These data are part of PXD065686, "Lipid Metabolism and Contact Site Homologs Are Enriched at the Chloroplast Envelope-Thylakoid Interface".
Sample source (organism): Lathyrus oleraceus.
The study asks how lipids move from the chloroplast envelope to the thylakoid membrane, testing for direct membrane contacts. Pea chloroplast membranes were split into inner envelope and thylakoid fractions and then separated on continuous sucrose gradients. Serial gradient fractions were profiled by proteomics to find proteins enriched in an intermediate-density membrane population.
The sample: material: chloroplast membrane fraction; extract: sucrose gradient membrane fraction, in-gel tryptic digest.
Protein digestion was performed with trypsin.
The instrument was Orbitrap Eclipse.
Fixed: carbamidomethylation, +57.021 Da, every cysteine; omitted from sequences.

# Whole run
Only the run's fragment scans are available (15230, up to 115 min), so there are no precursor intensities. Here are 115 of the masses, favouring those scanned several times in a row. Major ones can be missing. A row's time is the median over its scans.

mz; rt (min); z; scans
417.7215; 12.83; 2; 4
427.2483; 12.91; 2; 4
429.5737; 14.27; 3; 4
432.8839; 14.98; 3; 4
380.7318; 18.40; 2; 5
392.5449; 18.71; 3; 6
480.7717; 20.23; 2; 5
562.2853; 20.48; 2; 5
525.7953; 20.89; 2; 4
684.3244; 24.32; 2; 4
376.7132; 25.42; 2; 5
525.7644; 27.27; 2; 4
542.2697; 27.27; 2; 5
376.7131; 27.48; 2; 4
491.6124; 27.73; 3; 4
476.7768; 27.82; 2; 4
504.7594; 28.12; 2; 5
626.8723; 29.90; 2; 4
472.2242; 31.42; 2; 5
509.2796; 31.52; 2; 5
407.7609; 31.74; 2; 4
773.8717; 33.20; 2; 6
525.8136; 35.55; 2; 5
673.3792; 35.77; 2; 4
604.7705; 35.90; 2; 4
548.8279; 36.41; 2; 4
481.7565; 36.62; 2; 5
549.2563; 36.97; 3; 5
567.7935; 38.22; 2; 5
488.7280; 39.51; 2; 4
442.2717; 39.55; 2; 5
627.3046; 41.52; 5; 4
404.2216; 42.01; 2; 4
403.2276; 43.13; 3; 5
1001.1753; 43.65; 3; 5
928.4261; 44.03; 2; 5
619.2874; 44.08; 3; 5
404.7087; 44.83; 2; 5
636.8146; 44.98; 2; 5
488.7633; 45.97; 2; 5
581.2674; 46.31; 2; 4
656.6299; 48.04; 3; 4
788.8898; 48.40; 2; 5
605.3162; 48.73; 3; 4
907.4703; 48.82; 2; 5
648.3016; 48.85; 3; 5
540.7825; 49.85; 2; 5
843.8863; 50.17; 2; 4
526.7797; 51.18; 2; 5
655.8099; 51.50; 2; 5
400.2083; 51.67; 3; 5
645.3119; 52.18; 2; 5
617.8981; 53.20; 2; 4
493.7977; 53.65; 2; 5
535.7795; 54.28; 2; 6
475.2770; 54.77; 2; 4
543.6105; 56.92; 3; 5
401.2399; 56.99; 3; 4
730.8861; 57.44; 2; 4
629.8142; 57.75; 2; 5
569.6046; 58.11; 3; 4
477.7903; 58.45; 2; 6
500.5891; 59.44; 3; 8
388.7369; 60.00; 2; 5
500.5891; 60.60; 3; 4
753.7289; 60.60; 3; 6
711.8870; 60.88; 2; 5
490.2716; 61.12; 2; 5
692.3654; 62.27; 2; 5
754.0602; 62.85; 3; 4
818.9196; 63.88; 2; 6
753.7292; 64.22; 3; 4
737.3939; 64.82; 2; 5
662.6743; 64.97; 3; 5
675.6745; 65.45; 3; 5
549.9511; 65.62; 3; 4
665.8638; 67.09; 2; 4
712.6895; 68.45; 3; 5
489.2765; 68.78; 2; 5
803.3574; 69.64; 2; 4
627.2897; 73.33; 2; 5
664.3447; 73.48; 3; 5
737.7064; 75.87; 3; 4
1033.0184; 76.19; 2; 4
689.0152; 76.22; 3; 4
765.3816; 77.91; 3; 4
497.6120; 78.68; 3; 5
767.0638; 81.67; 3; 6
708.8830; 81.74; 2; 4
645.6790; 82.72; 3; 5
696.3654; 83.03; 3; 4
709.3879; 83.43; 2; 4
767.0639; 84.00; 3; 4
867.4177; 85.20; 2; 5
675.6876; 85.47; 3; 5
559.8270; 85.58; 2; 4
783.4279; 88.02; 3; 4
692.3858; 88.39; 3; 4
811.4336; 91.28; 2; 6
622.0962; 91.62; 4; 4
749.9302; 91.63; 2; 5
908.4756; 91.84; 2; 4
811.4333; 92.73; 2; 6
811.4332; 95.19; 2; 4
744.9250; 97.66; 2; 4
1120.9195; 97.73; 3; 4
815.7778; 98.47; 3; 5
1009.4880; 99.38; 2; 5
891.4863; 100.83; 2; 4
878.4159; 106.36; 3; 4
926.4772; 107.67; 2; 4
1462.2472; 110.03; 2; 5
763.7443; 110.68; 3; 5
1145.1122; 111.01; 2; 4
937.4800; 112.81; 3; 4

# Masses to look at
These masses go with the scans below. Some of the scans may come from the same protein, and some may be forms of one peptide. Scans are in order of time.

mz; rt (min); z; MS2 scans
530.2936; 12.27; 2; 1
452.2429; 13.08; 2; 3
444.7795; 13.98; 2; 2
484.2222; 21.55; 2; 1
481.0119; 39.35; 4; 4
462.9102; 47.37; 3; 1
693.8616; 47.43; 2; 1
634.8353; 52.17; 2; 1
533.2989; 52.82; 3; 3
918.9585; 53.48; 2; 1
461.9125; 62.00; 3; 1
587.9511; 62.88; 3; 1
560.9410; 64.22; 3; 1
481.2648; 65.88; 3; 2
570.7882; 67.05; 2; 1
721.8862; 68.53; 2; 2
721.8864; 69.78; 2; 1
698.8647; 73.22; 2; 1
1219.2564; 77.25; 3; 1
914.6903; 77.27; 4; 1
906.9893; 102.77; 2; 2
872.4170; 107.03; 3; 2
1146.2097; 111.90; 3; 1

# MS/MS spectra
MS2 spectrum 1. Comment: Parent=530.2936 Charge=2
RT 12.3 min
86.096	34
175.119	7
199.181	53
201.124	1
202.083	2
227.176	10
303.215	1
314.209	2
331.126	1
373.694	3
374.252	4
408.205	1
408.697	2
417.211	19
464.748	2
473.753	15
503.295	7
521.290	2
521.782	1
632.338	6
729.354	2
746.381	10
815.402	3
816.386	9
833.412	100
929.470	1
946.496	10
Interpreted peaks: 86.096 = imm. L/I; 175.119 = y1+; 199.181 = a2+; 201.124 = internal IS; 202.083 = internal SN; 227.176 = b2+; 303.215 = y2+; 314.209 = b3+; 331.126 = internal SNE; 373.694 = y6++; 374.252 = y3+; 408.205 = y7-H2O++; 408.697 = y7-NH3++; 417.211 = y7++; 464.748 = y8-H2O++; 473.753 = y8++; 503.295 = y4+; 521.290 = parent-H2O++; 521.782 = parent-NH3++; 632.338 = y5+; 729.354 = y6-NH3+; 746.381 = y6+; 815.402 = y7-H2O+; 816.386 = y7-NH3+; 833.412 = y7+; 929.470 = y8-NH3+; 946.496 = y8+
Putative IDs:
1) IISNEEAKR - high, 99%

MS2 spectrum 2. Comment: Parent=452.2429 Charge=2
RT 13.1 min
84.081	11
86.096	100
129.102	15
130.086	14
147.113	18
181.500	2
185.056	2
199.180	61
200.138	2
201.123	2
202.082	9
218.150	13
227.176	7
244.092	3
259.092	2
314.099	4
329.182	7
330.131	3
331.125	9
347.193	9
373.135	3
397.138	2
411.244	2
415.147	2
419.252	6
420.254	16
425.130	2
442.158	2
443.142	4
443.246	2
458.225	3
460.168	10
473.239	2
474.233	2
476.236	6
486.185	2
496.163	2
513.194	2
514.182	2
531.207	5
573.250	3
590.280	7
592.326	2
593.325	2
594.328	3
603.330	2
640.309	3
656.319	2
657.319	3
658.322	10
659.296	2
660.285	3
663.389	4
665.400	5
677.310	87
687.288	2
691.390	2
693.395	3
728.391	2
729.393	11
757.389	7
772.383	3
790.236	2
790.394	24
Relative to scan 1, the neutral mass is about 156.10 Da lighter. The peaks in common include scan 1's b2+. Shifted by that mass: scan 1's y2+ to 147.113 (y1+ here), y3+ to 218.150 (y2+ here), y4+ to 347.193 (y3+ here), y5+ to 476.236 (y4+ here), y6+ to 590.280 (y5+ here).
Interpreted peaks: 84.081 = imm. K-NH3; 86.096 = imm. L/I; 129.102 = y1-H2O+; 130.086 = y1-NH3+; 147.113 = y1+; 199.180 = a2+; 200.138 = y2-H2O+; 201.123 = y2-NH3+; 202.082 = internal SN; 218.150 = y2+; 227.176 = b2+; 244.092 = internal NE; 259.092 = internal EE; 329.182 = y3-H2O+; 330.131 = internal EEA; 331.125 = internal SNE; 347.193 = y3+; 373.135 = internal NEE; 458.225 = y4-H2O+; 460.168 = internal SNEE; 476.236 = y4+; 573.250 = y5-NH3+; 590.280 = y5+; 659.296 = y6-H2O+; 660.285 = y6-NH3+; 677.310 = y6+; 772.383 = y7-H2O+; 790.394 = y7+
Putative IDs:
1) IISNEEAK - high, 99%

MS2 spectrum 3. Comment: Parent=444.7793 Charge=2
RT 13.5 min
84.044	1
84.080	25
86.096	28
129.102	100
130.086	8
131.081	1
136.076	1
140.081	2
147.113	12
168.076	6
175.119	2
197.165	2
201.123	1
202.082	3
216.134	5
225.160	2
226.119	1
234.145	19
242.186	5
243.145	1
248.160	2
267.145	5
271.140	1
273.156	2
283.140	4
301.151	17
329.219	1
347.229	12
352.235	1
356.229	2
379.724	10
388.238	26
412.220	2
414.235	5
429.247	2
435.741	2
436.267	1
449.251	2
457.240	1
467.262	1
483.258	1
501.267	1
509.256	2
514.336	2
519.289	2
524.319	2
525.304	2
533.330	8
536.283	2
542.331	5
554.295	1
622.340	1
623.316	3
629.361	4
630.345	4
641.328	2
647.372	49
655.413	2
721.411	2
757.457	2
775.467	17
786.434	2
Interpreted peaks: 84.080 = imm. K-NH3; 86.096 = imm. L/I; 129.102 = y1-H2O+; 130.086 = y1-NH3+; 147.113 = y1+; 201.123 = internal IS; 202.082 = internal NS; 216.134 = y2-H2O+; 225.160 = b2-NH3+; 234.145 = y2+; 242.186 = b2+; 243.145 = internal KN; 283.140 = internal NSV-H2O; 301.151 = internal NSV; 329.219 = y3-H2O+; 347.229 = y3+; 356.229 = b3+; 379.724 = y7-NH3++; 388.238 = y7++; 414.235 = internal NSVI; 429.247 = internal KNSV; 436.267 = parent-NH3++; 514.336 = a5+; 524.319 = b5-H2O+; 525.304 = b5-NH3+; 533.330 = y5+; 542.331 = b5+; 629.361 = y6-H2O+; 630.345 = y6-NH3+; 647.372 = y6+; 655.413 = b6+; 757.457 = y7-H2O+; 775.467 = y7+
Putative IDs:
1) IKNSVISK - high, 99%

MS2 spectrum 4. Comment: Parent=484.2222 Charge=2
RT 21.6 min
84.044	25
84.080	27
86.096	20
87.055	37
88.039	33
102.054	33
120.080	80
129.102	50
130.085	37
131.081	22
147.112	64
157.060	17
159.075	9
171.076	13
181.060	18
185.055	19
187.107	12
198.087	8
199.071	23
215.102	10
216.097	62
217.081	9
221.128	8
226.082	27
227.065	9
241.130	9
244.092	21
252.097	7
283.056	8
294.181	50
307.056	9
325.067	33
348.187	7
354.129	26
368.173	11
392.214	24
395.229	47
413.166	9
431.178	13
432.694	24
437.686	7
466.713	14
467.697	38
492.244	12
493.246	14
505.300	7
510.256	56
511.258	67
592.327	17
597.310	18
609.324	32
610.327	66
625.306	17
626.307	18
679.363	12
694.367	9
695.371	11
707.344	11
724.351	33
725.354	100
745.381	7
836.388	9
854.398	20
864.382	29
Interpreted peaks: 84.044 = imm. E-H2O; 84.080 = imm. K-NH3; 87.055 = a1+; 88.039 = imm. D; 102.054 = imm. E; 120.080 = imm. F; 129.102 = y1-H2O+; 130.085 = y1-NH3+; 147.112 = y1+; 216.097 = a2+; 226.082 = b2-H2O+; 227.065 = b2-NH3+; 244.092 = b2+; 294.181 = y2+; 395.229 = y3+; 431.178 = internal DVDT; 492.244 = y4-H2O+; 510.256 = y4+; 609.324 = y5+; 724.351 = y6+
Putative IDs:
1) NEDVDTFK - high, 99%

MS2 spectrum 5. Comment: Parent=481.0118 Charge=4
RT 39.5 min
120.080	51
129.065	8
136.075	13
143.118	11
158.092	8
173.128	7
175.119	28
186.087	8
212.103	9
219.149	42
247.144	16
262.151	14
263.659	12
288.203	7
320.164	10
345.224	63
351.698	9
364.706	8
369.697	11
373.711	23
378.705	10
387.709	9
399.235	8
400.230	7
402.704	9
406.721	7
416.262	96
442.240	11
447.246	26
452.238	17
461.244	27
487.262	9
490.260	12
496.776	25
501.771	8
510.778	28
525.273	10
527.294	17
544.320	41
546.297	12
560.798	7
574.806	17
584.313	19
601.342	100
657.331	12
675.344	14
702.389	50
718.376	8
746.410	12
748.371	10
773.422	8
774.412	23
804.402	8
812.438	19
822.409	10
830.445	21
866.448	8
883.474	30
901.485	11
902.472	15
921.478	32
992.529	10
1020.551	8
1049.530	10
Interpreted peaks: 120.080 = imm. F; 129.065 = internal AG; 158.092 = y1-NH3+; 175.119 = y1+; 186.087 = internal GQ; 219.149 = internal VF-CO; 247.144 = internal VF; 288.203 = y2+; 345.224 = y3+; 351.698 = y7++; 378.705 = b7-H2O++; 387.709 = b7++; 399.235 = y4-NH3+; 400.230 = b3+; 406.721 = y9-H2O++; 416.262 = y4+; 442.240 = y10-H2O++; 452.238 = b8-H2O++; 461.244 = b8++; 487.262 = b4+; 501.771 = b9-H2O++; 510.778 = b9++; 527.294 = y5-NH3+; 544.320 = y5+; 546.297 = b10++; 574.806 = b11++; 584.313 = y6-NH3+; 601.342 = y6+; 657.331 = b6-H2O+; 675.344 = b6+; 702.389 = y7+; 773.422 = y8+; 774.412 = b7+; 812.438 = y9-H2O+; 830.445 = y9+; 883.474 = y10-H2O+; 901.485 = y10+; 921.478 = b8+; 1020.551 = b9+
Putative IDs:
1) RKDSSTVFVAGATGQAGIR - high, 99%

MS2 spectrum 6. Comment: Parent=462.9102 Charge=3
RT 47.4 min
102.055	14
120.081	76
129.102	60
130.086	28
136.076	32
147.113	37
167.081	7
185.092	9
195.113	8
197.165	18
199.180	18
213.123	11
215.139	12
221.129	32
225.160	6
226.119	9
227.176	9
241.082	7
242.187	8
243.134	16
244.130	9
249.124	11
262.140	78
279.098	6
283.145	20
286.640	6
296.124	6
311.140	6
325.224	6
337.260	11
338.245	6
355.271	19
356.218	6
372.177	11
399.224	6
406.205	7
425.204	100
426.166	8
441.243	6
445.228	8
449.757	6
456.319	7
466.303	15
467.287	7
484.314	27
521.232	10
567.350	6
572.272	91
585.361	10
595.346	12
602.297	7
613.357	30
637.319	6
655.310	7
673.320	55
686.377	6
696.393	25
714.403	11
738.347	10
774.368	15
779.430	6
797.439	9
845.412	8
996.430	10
Interpreted peaks: 102.055 = imm. E; 120.081 = imm. F; 129.102 = y1-H2O+; 130.086 = y1-NH3+; 136.076 = imm. Y; 147.113 = y1+; 199.180 = internal LL-CO; 215.139 = internal LE-CO; 221.129 = internal TF-CO; 225.160 = b2-NH3+; 227.176 = internal LL; 242.187 = b2+; 243.134 = internal LE; 244.130 = y2-H2O+; 249.124 = internal TF; 262.140 = y2+; 279.098 = internal YD; 283.145 = internal FY-CO; 286.640 = y4++; 311.140 = internal FY; 337.260 = b3-H2O+; 338.245 = b3-NH3+; 355.271 = b3+; 356.218 = internal LLE; 372.177 = internal LEE; 399.224 = b7-H2O++; 425.204 = y3+; 426.166 = internal FYD; 456.319 = a4+; 466.303 = b4-H2O+; 467.287 = b4-NH3+; 484.314 = b4+; 572.272 = y4+; 585.361 = a5+; 595.346 = b5-H2O+; 613.357 = b5+; 655.310 = y5-H2O+; 673.320 = y5+; 696.393 = b6-H2O+; 714.403 = b6+; 774.368 = y6+; 797.439 = b7-H2O+
Putative IDs:
1) KLLEETTFYDK - high, 99%

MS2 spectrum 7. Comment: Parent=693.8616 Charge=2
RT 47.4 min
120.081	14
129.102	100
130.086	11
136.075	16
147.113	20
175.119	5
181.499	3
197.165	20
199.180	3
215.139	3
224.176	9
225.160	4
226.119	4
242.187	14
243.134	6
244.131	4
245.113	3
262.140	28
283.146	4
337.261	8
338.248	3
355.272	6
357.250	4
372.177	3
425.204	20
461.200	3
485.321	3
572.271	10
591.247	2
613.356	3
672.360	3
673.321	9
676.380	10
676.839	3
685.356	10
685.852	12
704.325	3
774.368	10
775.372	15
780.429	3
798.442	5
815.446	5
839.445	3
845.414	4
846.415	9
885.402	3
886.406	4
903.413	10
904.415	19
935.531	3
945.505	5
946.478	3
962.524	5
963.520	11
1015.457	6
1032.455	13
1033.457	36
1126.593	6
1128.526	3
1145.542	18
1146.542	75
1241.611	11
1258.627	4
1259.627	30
The same neutral mass as scan 6, in a different charge state and at about the same time. The peaks in common include scan 6's b3+, b5+, y1+, y2+, y3+, y4+, y5+ and y6+.
Interpreted peaks: 120.081 = imm. F; 129.102 = y1-H2O+; 130.086 = y1-NH3+; 136.075 = imm. Y; 147.113 = y1+; 224.176 = b2-H2O+; 225.160 = b2-NH3+; 242.187 = b2+; 244.131 = y2-H2O+; 245.113 = y2-NH3+; 262.140 = y2+; 337.261 = b3-H2O+; 338.248 = b3-NH3+; 355.272 = b3+; 372.177 = internal LEE; 425.204 = y3+; 572.271 = y4+; 613.356 = b5+; 673.321 = y5+; 685.356 = parent-NH3++; 685.852 = parent-NH3++ isotope; 774.368 = y6+; 815.446 = b7+; 885.402 = y7-H2O+; 903.413 = y7+; 962.524 = b8+; 1032.455 = y8+; 1145.542 = y9+; 1258.627 = y10+
Putative IDs:
1) KLLEETTFYDK - high, 99%

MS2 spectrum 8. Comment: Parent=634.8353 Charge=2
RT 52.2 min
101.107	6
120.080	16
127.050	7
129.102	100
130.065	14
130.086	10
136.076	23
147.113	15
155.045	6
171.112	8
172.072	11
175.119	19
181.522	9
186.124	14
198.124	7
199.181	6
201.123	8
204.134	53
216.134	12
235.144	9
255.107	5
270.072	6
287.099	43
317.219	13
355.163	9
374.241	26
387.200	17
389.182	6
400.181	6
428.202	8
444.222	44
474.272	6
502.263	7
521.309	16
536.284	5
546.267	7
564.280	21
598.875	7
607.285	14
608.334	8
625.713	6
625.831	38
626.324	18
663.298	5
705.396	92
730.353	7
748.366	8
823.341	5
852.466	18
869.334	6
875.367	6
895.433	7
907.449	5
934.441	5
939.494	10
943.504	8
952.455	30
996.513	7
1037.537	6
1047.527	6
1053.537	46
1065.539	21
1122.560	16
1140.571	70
Interpreted peaks: 101.107 = a1+; 120.080 = imm. F; 129.102 = y1-H2O+; 130.086 = y1-NH3+; 147.113 = y1+; 171.112 = internal GL; 186.124 = y2-H2O+; 198.124 = b2-H2O+; 204.134 = y2+; 216.134 = b2+; 317.219 = y3+; 374.241 = y4+; 389.182 = internal GSFP; 400.181 = b5-NH3+; 521.309 = y5+; 536.284 = a6+; 546.267 = b6-H2O+; 564.280 = b6+; 625.831 = parent-H2O++; 626.324 = parent-NH3++; 705.396 = y7+; 730.353 = b8-H2O+; 748.366 = b8+; 852.466 = y8+; 895.433 = b9+; 934.441 = b10-H2O+; 939.494 = y9+; 952.455 = b10+; 996.513 = y10+; 1037.537 = a11+; 1047.527 = b11-H2O+; 1053.537 = y11+; 1065.539 = b11+; 1122.560 = b12+; 1140.571 = y12+
Putative IDs:
1) KSGGSFPSFGLGK - high, 99%

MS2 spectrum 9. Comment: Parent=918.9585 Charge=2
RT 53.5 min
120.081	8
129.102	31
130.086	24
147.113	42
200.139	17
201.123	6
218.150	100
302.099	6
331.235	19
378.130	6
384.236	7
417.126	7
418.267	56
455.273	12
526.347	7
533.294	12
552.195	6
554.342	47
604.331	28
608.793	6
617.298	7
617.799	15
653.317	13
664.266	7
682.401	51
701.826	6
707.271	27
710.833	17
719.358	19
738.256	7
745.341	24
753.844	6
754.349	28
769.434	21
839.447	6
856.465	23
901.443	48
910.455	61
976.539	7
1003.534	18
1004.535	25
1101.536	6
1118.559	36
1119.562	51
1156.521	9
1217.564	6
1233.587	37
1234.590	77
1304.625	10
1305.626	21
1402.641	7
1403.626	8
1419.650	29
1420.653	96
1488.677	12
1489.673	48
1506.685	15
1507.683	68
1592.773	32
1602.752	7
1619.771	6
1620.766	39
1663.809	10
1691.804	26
Interpreted peaks: 120.081 = imm. F; 129.102 = y1-H2O+; 130.086 = y1-NH3+; 147.113 = y1+; 200.139 = y2-H2O+; 201.123 = y2-NH3+; 218.150 = y2+; 302.099 = internal DDA; 331.235 = y3+; 378.130 = internal FDD; 384.236 = b3+; 417.126 = internal DDAD; 418.267 = y4+; 455.273 = b4+; 526.347 = a5+; 533.294 = y5+; 554.342 = b5+; 604.331 = y6+; 617.298 = b11++; 682.401 = b6+; 719.358 = y7+; 753.844 = b14++; 769.434 = b7+; 839.447 = b8-NH3+; 856.465 = b8+; 910.455 = parent-NH3++; 1003.534 = b9+; 1101.536 = b10-NH3+; 1118.559 = b10+; 1119.562 = b10+ isotope; 1233.587 = b11+; 1304.625 = b12+; 1419.650 = b13+; 1488.677 = b14-H2O+; 1506.685 = b14+; 1602.752 = b15-NH3+; 1619.771 = b15+
Putative IDs:
1) RLNAVQSSFDDADSIAK - high, 99%

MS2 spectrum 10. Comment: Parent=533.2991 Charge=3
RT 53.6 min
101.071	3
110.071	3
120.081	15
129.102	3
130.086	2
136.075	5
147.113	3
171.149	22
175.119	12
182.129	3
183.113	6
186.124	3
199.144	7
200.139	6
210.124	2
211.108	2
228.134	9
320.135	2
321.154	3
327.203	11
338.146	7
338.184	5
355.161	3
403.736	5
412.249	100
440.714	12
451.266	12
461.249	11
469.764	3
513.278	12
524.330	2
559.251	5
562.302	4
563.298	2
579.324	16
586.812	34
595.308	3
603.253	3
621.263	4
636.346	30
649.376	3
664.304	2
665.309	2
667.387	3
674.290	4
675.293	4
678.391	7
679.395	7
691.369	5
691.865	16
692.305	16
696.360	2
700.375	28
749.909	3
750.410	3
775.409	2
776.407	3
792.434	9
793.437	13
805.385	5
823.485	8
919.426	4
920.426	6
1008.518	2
Interpreted peaks: 101.071 = imm. Q; 120.081 = imm. F; 171.149 = a2+; 175.119 = y1+; 199.144 = b2+; 200.139 = internal VQ-CO; 228.134 = internal VQ; 327.203 = b3+; 403.736 = y7-NH3++; 412.249 = y7++; 461.249 = y8-NH3++; 469.764 = y8++; 513.278 = y9++; 524.330 = y4-NH3+; 586.812 = y10++; 636.346 = y11++; 649.376 = internal PNAPLR; 691.369 = y12-H2O++; 691.865 = y12-NH3++; 700.375 = y12++; 749.909 = y13++; 750.410 = y13++ isotope; 823.485 = y7+; 1008.518 = y9-NH3+
Putative IDs:
1) VVQVFSDPNAPLRR - high, 99%
Likely also present: EAHPADAINVQIYR, charge 3, m/z 532.94; its peaks: 338.146 = b3+; 338.184 = y2+; 451.266 = y3+; 579.324 = y4+; 621.263 = b6+; 678.391 = y5+; 692.305 = b7+; 792.434 = y6+; 805.385 = b8+; 919.426 = b9+

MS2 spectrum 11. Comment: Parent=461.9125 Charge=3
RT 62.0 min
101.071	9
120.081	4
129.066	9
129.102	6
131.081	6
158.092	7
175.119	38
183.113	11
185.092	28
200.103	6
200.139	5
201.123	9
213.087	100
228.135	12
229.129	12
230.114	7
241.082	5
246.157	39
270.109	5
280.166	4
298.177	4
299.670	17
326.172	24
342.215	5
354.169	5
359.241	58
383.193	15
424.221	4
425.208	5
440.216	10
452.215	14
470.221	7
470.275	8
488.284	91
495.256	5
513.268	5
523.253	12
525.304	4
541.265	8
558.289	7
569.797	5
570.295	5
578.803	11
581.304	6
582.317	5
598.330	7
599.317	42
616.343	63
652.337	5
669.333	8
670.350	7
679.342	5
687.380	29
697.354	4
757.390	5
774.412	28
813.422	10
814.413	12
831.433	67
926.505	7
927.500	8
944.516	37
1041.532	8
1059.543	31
Interpreted peaks: 101.071 = a2+; 129.066 = b2+; 158.092 = y1-NH3+; 175.119 = y1+; 185.092 = internal PD-CO; 200.103 = internal AQ; 200.139 = a3+; 213.087 = internal PD; 228.135 = b3+; 229.129 = y2-NH3+; 246.157 = y2+; 299.670 = y5-H2O++; 326.172 = internal PDL; 342.215 = y3-NH3+; 359.241 = y3+; 383.193 = internal PDLG; 440.216 = b5+; 470.275 = y4-H2O+; 488.284 = y4+; 541.265 = internal PDLGSA; 569.797 = y11-H2O++; 570.295 = y11-NH3++; 578.803 = y11++; 598.330 = y5-H2O+; 599.317 = y5-NH3+; 616.343 = y5+; 670.350 = y6-NH3+; 679.342 = b8-H2O+; 687.380 = y6+; 697.354 = b8+; 757.390 = y7-NH3+; 774.412 = y7+; 813.422 = y8-H2O+; 814.413 = y8-NH3+; 831.433 = y8+; 926.505 = y9-H2O+; 927.500 = y9-NH3+; 944.516 = y9+; 1041.532 = y10-H2O+; 1059.543 = y10+
Putative IDs:
1) AGVPDLGSAQELAR - high, 99%

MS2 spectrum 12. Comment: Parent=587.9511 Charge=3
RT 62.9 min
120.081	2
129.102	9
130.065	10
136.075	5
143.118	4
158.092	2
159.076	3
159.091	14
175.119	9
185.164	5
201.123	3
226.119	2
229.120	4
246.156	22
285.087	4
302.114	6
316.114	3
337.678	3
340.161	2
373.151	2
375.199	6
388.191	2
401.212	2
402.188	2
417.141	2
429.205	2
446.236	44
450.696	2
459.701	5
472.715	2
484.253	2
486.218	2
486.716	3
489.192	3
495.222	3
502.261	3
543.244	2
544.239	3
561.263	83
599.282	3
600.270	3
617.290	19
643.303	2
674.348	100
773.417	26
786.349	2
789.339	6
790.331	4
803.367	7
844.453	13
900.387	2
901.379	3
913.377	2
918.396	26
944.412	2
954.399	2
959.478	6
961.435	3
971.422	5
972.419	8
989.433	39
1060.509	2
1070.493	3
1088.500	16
Interpreted peaks: 158.092 = y1-NH3+; 159.076 = internal GT; 159.091 = imm. W; 175.119 = y1+; 201.123 = internal ID-CO; 226.119 = b2-NH3+; 229.120 = internal ID; 246.156 = y2+; 302.114 = internal DW; 316.114 = internal DAE; 337.678 = y6++; 373.151 = internal WDA; 375.199 = y3+; 401.212 = b4+; 402.188 = b7++; 417.141 = internal DWD; 429.205 = y4-NH3+; 446.236 = y4+; 450.696 = b8-H2O++; 459.701 = b8++; 484.253 = b5-H2O+; 486.218 = b9-H2O++; 486.716 = b9-H2O++ isotope; 495.222 = b9++; 502.261 = b5+; 544.239 = y5-NH3+; 561.263 = y5+; 599.282 = b6-H2O+; 617.290 = b6+; 674.348 = y6+; 773.417 = y7+; 786.349 = b7-NH3+; 803.367 = b7+; 844.453 = y8+; 900.387 = b8-H2O+; 918.396 = b8+; 959.478 = y9+; 961.435 = a9+; 971.422 = b9-H2O+; 989.433 = b9+; 1060.509 = a10+; 1070.493 = b10-H2O+; 1088.500 = b10+
Putative IDs:
1) KNGTTDWDAVIDAEAR - high, 99%

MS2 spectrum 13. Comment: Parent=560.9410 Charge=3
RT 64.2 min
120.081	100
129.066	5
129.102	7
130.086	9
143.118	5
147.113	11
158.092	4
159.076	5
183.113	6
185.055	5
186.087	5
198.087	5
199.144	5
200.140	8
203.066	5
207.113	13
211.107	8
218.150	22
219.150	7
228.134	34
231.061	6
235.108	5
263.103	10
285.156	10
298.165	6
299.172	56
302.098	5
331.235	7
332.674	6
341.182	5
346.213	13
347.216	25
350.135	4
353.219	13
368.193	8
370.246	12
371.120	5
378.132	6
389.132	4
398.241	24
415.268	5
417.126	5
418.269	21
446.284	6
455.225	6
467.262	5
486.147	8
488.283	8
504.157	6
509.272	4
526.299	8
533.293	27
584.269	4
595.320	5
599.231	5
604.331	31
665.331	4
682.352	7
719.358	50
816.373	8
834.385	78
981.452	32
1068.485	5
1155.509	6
Against scan 9, the neutral mass is about 156.10 Da lighter. Shared peaks include scan 9's y1+, y2+, y3+, y4+, y5+, y6+ and y7+. Shifted by that mass: that scan's b3+ to 228.134 (b2+ here), b4+ to 299.172 (b3+ here), b5+ to 398.241 (b4+ here), b6+ to 526.299 (b5+ here).
Interpreted peaks: 120.081 = imm. F; 129.102 = y1-H2O+; 130.086 = y1-NH3+; 147.113 = y1+; 158.092 = internal NA-CO; 185.055 = internal DS-H2O; 186.087 = internal NA; 200.140 = a2+; 203.066 = internal DS; 207.113 = internal SF-CO; 211.107 = b2-NH3+; 218.150 = y2+; 228.134 = b2+; 231.061 = internal DD; 235.108 = internal SF; 263.103 = internal FD; 285.156 = internal NAV; 299.172 = b3+; 302.098 = internal DDA; 331.235 = y3+; 350.135 = internal SFD; 370.246 = a4+; 378.132 = internal FDD; 389.132 = internal DADS; 398.241 = b4+; 417.126 = internal DDAD; 418.269 = y4+; 509.272 = b5-NH3+; 526.299 = b5+; 533.293 = y5+; 595.320 = b6-H2O+; 604.331 = y6+; 682.352 = b7-H2O+; 719.358 = y7+; 816.373 = y8-H2O+; 834.385 = y8+; 981.452 = y9+; 1068.485 = y10+; 1155.509 = y11+
Putative IDs:
1) LNAVQSSFDDADSIAK - high, 99%

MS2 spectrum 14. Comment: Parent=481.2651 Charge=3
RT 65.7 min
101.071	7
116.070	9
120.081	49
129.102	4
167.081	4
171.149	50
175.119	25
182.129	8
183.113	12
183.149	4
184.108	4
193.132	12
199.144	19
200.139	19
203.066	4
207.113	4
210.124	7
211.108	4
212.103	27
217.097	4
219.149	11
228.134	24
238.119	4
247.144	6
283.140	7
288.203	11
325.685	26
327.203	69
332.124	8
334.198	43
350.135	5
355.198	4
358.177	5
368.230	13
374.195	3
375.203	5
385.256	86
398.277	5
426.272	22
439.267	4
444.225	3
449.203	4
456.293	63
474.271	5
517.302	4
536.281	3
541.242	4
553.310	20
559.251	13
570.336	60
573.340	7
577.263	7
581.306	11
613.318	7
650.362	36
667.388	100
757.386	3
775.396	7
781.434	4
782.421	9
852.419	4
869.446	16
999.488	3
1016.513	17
Against scan 10, this peptide measures about 156.10 Da lighter. Recurring here: scan 10's b2+, b3+ and y1+. Shifted by that mass, divided by the ion's charge: scan 10's y7+ to 667.388 (y6+ here), y7++ to 334.198 (y6++ here).
Interpreted peaks: 101.071 = imm. Q; 120.081 = imm. F; 171.149 = a2+; 175.119 = y1+; 184.108 = internal PN-CO; 193.132 = y3++; 199.144 = b2+; 200.139 = internal VQ-CO; 203.066 = internal SD; 212.103 = internal PN; 219.149 = internal VF-CO; 228.134 = internal VQ; 247.144 = internal VF; 283.140 = internal PNA; 288.203 = y2+; 325.685 = y6-NH3++; 327.203 = b3+; 332.124 = internal FSD-H2O; 334.198 = y6++; 350.135 = internal FSD; 368.230 = y3-NH3+; 375.203 = internal QVF; 385.256 = y3+; 398.277 = a4+; 426.272 = b4+; 439.267 = y4-NH3+; 449.203 = internal VFSD; 456.293 = y4+; 474.271 = internal VQVF; 553.310 = y5-NH3+; 570.336 = y5+; 573.340 = b5+; 613.318 = y11-H2O++; 650.362 = y6-NH3+; 667.388 = y6+; 757.386 = b7-H2O+; 775.396 = b7+; 782.421 = y7+; 852.419 = y8-NH3+; 869.446 = y8+; 999.488 = y9-NH3+; 1016.513 = y9+
Putative IDs:
1) VVQVFSDPNAPLR - high, 99%

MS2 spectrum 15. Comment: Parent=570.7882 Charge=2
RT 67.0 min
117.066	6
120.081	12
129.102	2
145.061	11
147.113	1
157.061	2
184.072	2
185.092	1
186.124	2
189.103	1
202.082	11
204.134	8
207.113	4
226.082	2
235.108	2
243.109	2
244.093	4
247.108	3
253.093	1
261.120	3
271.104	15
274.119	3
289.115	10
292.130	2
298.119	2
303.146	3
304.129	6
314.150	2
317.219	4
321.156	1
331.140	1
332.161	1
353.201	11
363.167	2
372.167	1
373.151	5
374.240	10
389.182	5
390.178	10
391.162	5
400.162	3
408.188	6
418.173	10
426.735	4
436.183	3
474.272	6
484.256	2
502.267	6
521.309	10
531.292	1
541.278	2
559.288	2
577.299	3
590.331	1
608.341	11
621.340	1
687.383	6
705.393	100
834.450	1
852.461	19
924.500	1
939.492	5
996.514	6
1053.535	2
Against scan 8, the neutral mass is about 128.09 Da lighter. Shared peaks include scan 8's y3+, y4+, y5+, y7+, y8+, y9+, y10+ and y11+. Moved by the same mass: scan 8's b6+ to 436.183 (b5+ here).
Interpreted peaks: 117.066 = a2+; 120.081 = imm. F; 129.102 = y1-H2O+; 145.061 = b2+; 147.113 = y1+; 184.072 = b3-H2O+; 185.092 = internal PS; 186.124 = y2-H2O+; 202.082 = b3+; 204.134 = y2+; 207.113 = internal SF-CO; 235.108 = internal SF; 261.120 = a4+; 271.104 = b4-H2O+; 274.119 = internal GSF-H2O; 289.115 = b4+; 292.130 = internal GSF; 314.150 = internal SFP-H2O; 317.219 = y3+; 332.161 = internal SFP; 353.201 = y7++; 374.240 = y4+; 389.182 = internal GSFP; 408.188 = a5+; 418.173 = b5-H2O+; 426.735 = y8++; 436.183 = b5+; 502.267 = internal PSFGL; 521.309 = y5+; 559.288 = internal PSFGLG; 590.331 = y6-H2O+; 608.341 = y6+; 687.383 = y7-H2O+; 705.393 = y7+; 834.450 = y8-H2O+; 852.461 = y8+; 939.492 = y9+; 996.514 = y10+; 1053.535 = y11+
Putative IDs:
1) SGGSFPSFGLGK - high, 99%

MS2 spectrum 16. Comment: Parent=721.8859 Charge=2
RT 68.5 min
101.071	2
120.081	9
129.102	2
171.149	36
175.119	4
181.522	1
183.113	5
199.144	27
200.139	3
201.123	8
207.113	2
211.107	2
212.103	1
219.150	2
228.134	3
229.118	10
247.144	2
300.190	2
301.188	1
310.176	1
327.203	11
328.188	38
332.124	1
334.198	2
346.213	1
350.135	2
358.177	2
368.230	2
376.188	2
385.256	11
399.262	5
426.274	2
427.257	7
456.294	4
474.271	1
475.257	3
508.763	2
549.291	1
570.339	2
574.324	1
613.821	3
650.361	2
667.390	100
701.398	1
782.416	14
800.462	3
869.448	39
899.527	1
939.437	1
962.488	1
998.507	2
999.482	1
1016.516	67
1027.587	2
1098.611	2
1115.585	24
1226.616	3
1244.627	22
Relative to scan 14, this peptide measures about 0.98 Da heavier. Shared peaks include scan 14's y3+, y4+, y5+, y6+, y6++, y7+, y8+ and y9+. Shifted by that mass: that scan's b3+ to 328.188, b4+ to 427.257, b5+ to 574.324.
Interpreted peaks: 120.081 = imm. F; 171.149 = a2+; 175.119 = y1+; 199.144 = b2+; 201.123 = internal VQ[Deamidated]-CO; 212.103 = internal PN; 219.150 = internal VF-CO; 229.118 = internal VQ[Deamidated]; 247.144 = internal VF; 300.190 = a3+; 310.176 = b3-H2O+; 328.188 = b3+; 332.124 = internal FSD-H2O; 334.198 = y6++; 350.135 = internal FSD; 368.230 = y3-NH3+; 376.188 = internal Q[Deamidated]VF; 385.256 = y3+; 399.262 = a4+; 427.257 = b4+; 456.294 = y4+; 475.257 = internal VQ[Deamidated]VF; 508.763 = y9++; 549.291 = y10-H2O++; 570.339 = y5+; 574.324 = b5+; 650.361 = y6-NH3+; 667.390 = y6+; 782.416 = y7+; 869.448 = y8+; 998.507 = y9-H2O+; 999.482 = y9-NH3+; 1016.516 = y9+; 1115.585 = y10+; 1226.616 = y11-H2O+; 1244.627 = y11+
Putative IDs:
1) VVQ[Deamidated]VFSDPNAPLR - high, 99%

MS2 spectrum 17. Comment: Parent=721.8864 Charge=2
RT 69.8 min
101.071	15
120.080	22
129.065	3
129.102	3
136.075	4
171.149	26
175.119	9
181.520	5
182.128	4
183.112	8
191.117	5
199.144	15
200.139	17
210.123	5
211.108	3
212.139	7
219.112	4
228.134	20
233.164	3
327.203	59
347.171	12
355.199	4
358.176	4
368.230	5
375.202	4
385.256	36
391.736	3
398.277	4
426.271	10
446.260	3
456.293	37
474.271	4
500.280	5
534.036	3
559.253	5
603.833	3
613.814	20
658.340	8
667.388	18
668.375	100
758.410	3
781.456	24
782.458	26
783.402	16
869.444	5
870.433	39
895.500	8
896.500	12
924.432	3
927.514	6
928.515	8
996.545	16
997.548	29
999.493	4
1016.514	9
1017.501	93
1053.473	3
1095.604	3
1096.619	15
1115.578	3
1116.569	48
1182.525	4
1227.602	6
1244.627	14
Same precursor as scan 16. A modification may sit on another residue here, which would move the fragments between the two sites. The peaks in common include scan 16's b2+, y1+, y3+, y4+ and y11+.
Interpreted peaks: 101.071 = imm. Q; 120.080 = imm. F; 171.149 = a2+; 175.119 = y1+; 199.144 = b2+; 200.139 = internal VQ-CO; 228.134 = internal VQ; 327.203 = b3+; 368.230 = y3-NH3+; 375.202 = internal QVF; 385.256 = y3+; 398.277 = a4+; 426.271 = b4+; 456.293 = y4+; 474.271 = internal VQVF; 613.814 = y11-H2O++; 668.375 = y6+; 783.402 = y7+; 870.433 = y8+; 999.493 = y9-H2O+; 1017.501 = y9+; 1116.569 = y10+; 1227.602 = y11-NH3+; 1244.627 = y11+
Putative IDs:
1) VVQVFSDPN[Deamidated]APLR - high, 99%

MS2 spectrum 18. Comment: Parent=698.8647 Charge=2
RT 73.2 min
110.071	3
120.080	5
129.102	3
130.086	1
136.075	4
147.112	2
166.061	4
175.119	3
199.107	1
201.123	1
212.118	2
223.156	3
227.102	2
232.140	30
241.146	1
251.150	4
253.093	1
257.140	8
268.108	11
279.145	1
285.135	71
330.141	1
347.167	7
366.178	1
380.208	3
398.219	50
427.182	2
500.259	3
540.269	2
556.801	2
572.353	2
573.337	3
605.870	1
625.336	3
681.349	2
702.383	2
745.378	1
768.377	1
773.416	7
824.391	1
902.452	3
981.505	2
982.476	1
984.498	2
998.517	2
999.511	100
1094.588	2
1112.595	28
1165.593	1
Interpreted peaks: 110.071 = imm. H; 120.080 = imm. F; 175.119 = y1+; 199.107 = internal PE-CO; 223.156 = internal HL-CO; 227.102 = internal PE; 232.140 = y2+; 251.150 = internal HL; 257.140 = a2+; 285.135 = b2+; 330.141 = y3-NH3+; 347.167 = y3+; 380.208 = b3-H2O+; 398.219 = b3+; 427.182 = internal PEAE; 500.259 = y9++; 540.269 = internal PEAEL; 556.801 = y10++; 573.337 = y5+; 625.336 = y11++; 702.383 = y6+; 773.416 = y7+; 824.391 = b7+; 902.452 = y8+; 981.505 = y9-H2O+; 982.476 = y9-NH3+; 999.511 = y9+; 1094.588 = y10-H2O+; 1112.595 = y10+; 1165.593 = b10+
Putative IDs:
1) FHLPEAELLN[Deamidated]GR - high, 99%

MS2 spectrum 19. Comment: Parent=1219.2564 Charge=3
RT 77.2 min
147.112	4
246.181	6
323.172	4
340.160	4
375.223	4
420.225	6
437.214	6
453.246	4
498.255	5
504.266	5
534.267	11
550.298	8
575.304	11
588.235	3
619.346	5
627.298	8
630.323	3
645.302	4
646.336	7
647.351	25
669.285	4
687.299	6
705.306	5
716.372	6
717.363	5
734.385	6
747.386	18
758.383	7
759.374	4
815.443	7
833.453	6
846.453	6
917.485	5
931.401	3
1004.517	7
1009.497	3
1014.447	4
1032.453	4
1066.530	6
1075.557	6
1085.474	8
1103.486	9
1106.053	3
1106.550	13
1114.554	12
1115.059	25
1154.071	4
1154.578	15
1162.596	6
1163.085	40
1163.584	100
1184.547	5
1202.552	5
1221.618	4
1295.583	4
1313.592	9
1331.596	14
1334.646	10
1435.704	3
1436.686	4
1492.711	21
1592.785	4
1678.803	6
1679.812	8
Interpreted peaks: 147.112 = y1+; 246.181 = y2+; 323.172 = internal PPQ; 340.160 = internal PQN; 375.223 = y3+; 420.225 = internal PPPQ; 437.214 = internal PPQN; 453.246 = internal PQNI; 498.255 = internal PETAV; 504.266 = y4+; 534.267 = internal PPPQN; 550.298 = internal PPQNI; 575.304 = y5+; 627.298 = internal PETAVE; 646.336 = y6+; 647.351 = internal PPPQNI; 687.299 = b8-H2O+; 705.306 = b8+; 747.386 = y7+; 846.453 = y8+; 917.485 = y9+; 931.401 = b10+; 1004.517 = y10+; 1014.447 = b11-H2O+; 1032.453 = b11+; 1075.557 = y11+; 1085.474 = b12-H2O+; 1103.486 = b12+; 1106.053 = y23-NH3++; 1114.554 = y23++; 1115.059 = y23++ isotope; 1154.071 = y24-H2O++; 1154.578 = y24-NH3++; 1162.596 = y12+; 1163.085 = y24++; 1163.584 = y24++ isotope; 1184.547 = b13-H2O+; 1202.552 = b13+; 1313.592 = b14-H2O+; 1331.596 = b14+; 1334.646 = y14+; 1435.704 = y15+; 1492.711 = y16+; 1678.803 = y18+; 1679.812 = y18+ isotope
Putative IDs:
1) VSAGTSDSPETAVEPPPQNISVGTN[Deamidated]GSASAVTAAEEVK - fairly high, 95%

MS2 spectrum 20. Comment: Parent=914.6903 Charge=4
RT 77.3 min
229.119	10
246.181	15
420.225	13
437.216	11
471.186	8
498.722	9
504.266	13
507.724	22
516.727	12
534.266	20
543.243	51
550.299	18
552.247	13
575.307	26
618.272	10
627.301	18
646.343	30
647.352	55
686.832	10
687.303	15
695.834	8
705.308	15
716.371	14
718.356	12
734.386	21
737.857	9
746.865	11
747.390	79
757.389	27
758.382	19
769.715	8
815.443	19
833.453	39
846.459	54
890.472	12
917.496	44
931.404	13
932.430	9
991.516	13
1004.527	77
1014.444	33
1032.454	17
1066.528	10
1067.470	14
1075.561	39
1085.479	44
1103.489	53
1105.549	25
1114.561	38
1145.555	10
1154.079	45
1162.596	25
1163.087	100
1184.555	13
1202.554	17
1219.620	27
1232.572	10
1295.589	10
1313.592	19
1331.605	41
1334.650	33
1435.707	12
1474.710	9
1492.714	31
Same neutral mass as scan 19, in a different charge state and at about the same time. Shared peaks include scan 19's y10+, y11+, y12+, y14+, y15+, y16+, y23++ and y24++.
Interpreted peaks: 229.119 = internal VE; 246.181 = y2+; 420.225 = internal PPPQ; 437.216 = internal PPQN; 504.266 = y4+; 534.266 = internal PPPQN; 550.299 = internal PPQNI; 575.307 = y5+; 618.272 = b7+; 627.301 = internal PETAVE; 646.343 = y6+; 647.352 = internal PPPQNI; 687.303 = b8-H2O+; 705.308 = b8+; 718.356 = y15++; 737.857 = y16-H2O++; 746.865 = y16++; 747.390 = y7+; 846.459 = y8+; 917.496 = y9+; 931.404 = b10+; 1004.527 = y10+; 1014.444 = b11-H2O+; 1032.454 = b11+; 1075.561 = y11+; 1085.479 = b12-H2O+; 1103.489 = b12+; 1105.549 = y23-H2O++; 1114.561 = y23++; 1154.079 = y24-H2O++; 1162.596 = y12+; 1163.087 = y24++; 1184.555 = b13-H2O+; 1202.554 = b13+; 1219.620 = y13+; 1313.592 = b14-H2O+; 1331.605 = b14+; 1334.650 = y14+; 1435.707 = y15+; 1474.710 = y16-H2O+; 1492.714 = y16+
Putative IDs:
1) VSAGTSDSPETAVEPPPQNISVGTN[Deamidated]GSASAVTAAEEVK - high, 98%

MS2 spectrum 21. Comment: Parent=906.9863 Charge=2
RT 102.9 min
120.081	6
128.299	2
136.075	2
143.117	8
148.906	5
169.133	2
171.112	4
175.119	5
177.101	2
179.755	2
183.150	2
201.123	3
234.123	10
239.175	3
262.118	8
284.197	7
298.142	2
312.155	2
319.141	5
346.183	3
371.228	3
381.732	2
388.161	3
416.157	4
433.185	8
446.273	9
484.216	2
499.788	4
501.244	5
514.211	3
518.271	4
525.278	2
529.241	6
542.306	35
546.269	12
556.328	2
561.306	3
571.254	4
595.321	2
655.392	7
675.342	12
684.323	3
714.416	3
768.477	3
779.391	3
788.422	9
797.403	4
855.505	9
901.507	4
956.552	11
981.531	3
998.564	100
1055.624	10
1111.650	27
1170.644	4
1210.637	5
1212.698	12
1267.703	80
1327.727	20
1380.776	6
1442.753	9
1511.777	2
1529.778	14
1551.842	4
Interpreted peaks: 120.081 = imm. F; 175.119 = y1+; 201.123 = internal VT; 234.123 = a2+; 262.118 = b2+; 312.155 = internal PDV; 319.141 = b3+; 346.183 = y3+; 416.157 = b4-NH3+; 433.185 = b4+; 518.271 = a5+; 525.278 = y5-NH3+; 529.241 = b5-NH3+; 542.306 = y5+; 546.269 = b5+; 655.392 = y6+; 768.477 = y7+; 855.505 = y8+; 956.552 = y9+; 1055.624 = y10+; 1170.644 = y11+; 1267.703 = y12+; 1380.776 = y13+; 1551.842 = y15+
Putative IDs:
1) NFGNLPDVTSLIPVGNR - high, 99%

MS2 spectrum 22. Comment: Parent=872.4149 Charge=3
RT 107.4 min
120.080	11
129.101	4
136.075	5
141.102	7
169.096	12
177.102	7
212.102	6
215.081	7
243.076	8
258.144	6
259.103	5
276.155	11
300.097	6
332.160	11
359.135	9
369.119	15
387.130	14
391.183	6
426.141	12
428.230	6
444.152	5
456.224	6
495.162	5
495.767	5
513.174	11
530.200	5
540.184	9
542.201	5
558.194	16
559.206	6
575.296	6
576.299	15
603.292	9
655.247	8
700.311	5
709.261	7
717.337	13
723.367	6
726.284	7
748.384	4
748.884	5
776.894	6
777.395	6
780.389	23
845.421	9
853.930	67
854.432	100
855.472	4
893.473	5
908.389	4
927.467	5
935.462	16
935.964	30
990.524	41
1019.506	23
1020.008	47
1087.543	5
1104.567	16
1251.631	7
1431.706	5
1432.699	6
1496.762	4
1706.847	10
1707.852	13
Interpreted peaks: -
Putative IDs: none found
Seems to contain ions of: GFGGSGNPAYPGGPFFNPLGFGKDEK, charge 3, m/z 872.08; its peaks: 276.155 = y2+; 391.183 = y3+; 576.299 = y5+; 723.367 = y6+; 780.389 = y7+; 893.473 = y8+; 908.389 = b10+; 990.524 = y9+; 1104.567 = y10+; 1251.631 = y11+; 1706.847 = y16+

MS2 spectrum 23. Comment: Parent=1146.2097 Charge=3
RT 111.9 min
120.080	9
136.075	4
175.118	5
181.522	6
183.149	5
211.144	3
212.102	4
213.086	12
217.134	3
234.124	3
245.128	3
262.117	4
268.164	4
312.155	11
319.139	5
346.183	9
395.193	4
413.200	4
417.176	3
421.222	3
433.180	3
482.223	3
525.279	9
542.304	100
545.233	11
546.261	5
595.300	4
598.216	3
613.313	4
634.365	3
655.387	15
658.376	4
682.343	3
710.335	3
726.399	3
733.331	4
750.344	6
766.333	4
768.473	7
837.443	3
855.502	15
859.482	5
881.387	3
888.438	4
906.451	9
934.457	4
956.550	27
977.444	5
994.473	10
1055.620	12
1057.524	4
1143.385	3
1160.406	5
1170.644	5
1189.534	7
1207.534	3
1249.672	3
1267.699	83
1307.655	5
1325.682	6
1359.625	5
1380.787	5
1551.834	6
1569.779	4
Against scan 21, the neutral mass is about 1623.65 Da heavier. The peaks in common include scan 21's y7+, y8+, y9+, y10+, y11+, y12+, y13+ and y15+.
Interpreted peaks: 120.080 = imm. F; 175.118 = y1+; 183.149 = internal LP-CO; 211.144 = internal LP; 212.102 = internal NP; 213.086 = internal PD; 217.134 = internal PF-CO; 234.124 = internal FN-CO; 245.128 = internal PF; 262.117 = internal FN; 312.155 = internal PDV; 319.139 = internal GFN; 346.183 = y3+; 413.200 = internal PDVT; 433.180 = internal NFGN; 525.279 = y5-NH3+; 542.304 = y5+; 655.387 = y6+; 768.473 = y7+; 855.502 = y8+; 956.550 = y9+; 1055.620 = y10+; 1170.644 = y11+; 1267.699 = y12+; 1380.787 = y13+; 1551.834 = y15+
Putative IDs:
1) DTSNGSANSNNNPFGFNFGNLPDVTSLIPVGNR - fairly high, 90%

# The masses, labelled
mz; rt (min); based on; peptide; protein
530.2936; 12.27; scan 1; IISNEEAKR; NAD(P)-binding domain-containing protein (A0A9D4ZZT6)
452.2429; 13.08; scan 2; IISNEEAK; NAD(P)-binding domain-containing protein (A0A9D4ZZT6)
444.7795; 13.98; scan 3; IKNSVISK; rps15
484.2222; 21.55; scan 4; NEDVDTFK; Uncharacterized protein (A0A9D4XFB2)
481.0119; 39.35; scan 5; RKDSSTVFVAGATGQAGIR; NAD(P)-binding domain-containing protein (A0A9D4ZZT6)
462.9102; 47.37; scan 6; KLLEETTFYDK; Uncharacterized protein (A0A9D4XFB2)
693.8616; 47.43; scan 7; KLLEETTFYDK; Uncharacterized protein (A0A9D4XFB2)
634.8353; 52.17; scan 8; KSGGSFPSFGLGK; NAD(P)-binding domain-containing protein (A0A9D4ZZT6)
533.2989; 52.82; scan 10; VVQVFSDPNAPLRR; NAD(P)-binding domain-containing protein (A0A9D4ZZT6)
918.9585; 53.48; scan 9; RLNAVQSSFDDADSIAK; NAD(P)-binding domain-containing protein (A0A9D4ZZT6)
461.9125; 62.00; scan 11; AGVPDLGSAQELAR; NAD(P)-binding domain-containing protein (A0A9D4ZZT6)
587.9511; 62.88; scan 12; KNGTTDWDAVIDAEAR; Uncharacterized protein (A0A9D4XFB2)
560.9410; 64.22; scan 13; LNAVQSSFDDADSIAK; NAD(P)-binding domain-containing protein (A0A9D4ZZT6)
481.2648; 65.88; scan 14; VVQVFSDPNAPLR; NAD(P)-binding domain-containing protein (A0A9D4ZZT6)
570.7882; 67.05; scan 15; SGGSFPSFGLGK; NAD(P)-binding domain-containing protein (A0A9D4ZZT6)
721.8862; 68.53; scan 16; VVQ[Deamidated]VFSDPNAPLR; NAD(P)-binding domain-containing protein (A0A9D4ZZT6)
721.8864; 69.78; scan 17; VVQVFSDPN[Deamidated]APLR; NAD(P)-binding domain-containing protein (A0A9D4ZZT6)
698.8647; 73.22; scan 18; FHLPEAELLN[Deamidated]GR; Uncharacterized protein (A0A9D4XFB2)
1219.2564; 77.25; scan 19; VSAGTSDSPETAVEPPPQNISVGTN[Deamidated]GSASAVTAAEEVK; Uncharacterized protein (A0A9D4XFB2)
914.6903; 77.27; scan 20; VSAGTSDSPETAVEPPPQNISVGTN[Deamidated]GSASAVTAAEEVK; Uncharacterized protein (A0A9D4XFB2)
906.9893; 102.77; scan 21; NFGNLPDVTSLIPVGNR; NAD(P)-binding domain-containing protein (A0A9D4ZZT6)
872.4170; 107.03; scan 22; unassigned; -
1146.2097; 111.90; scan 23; DTSNGSANSNNNPFGFNFGNLPDVTSLIPVGNR; NAD(P)-binding domain-containing protein (A0A9D4ZZT6)

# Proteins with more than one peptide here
- Scans 1, 2, 5, 8, 9, 10, 11, 13, 14, 15, 16, 17, 21 and 23: 12 peptides of NAD(P)-binding domain-containing protein (KIW84_075688, A0A9D4ZZT6). These scans cover residues 38-50, 59-91, 105-123, 137-150, 157-181 and 330-343 of its 503 residues.
- Scans 4, 6, 7, 12, 18, 19 and 20: 5 peptides of Uncharacterized protein (KIW84_042323, A0A9D4XFB2). These scans cover residues 52-89, 111-126, 160-171 and 217-235 of its 251 residues.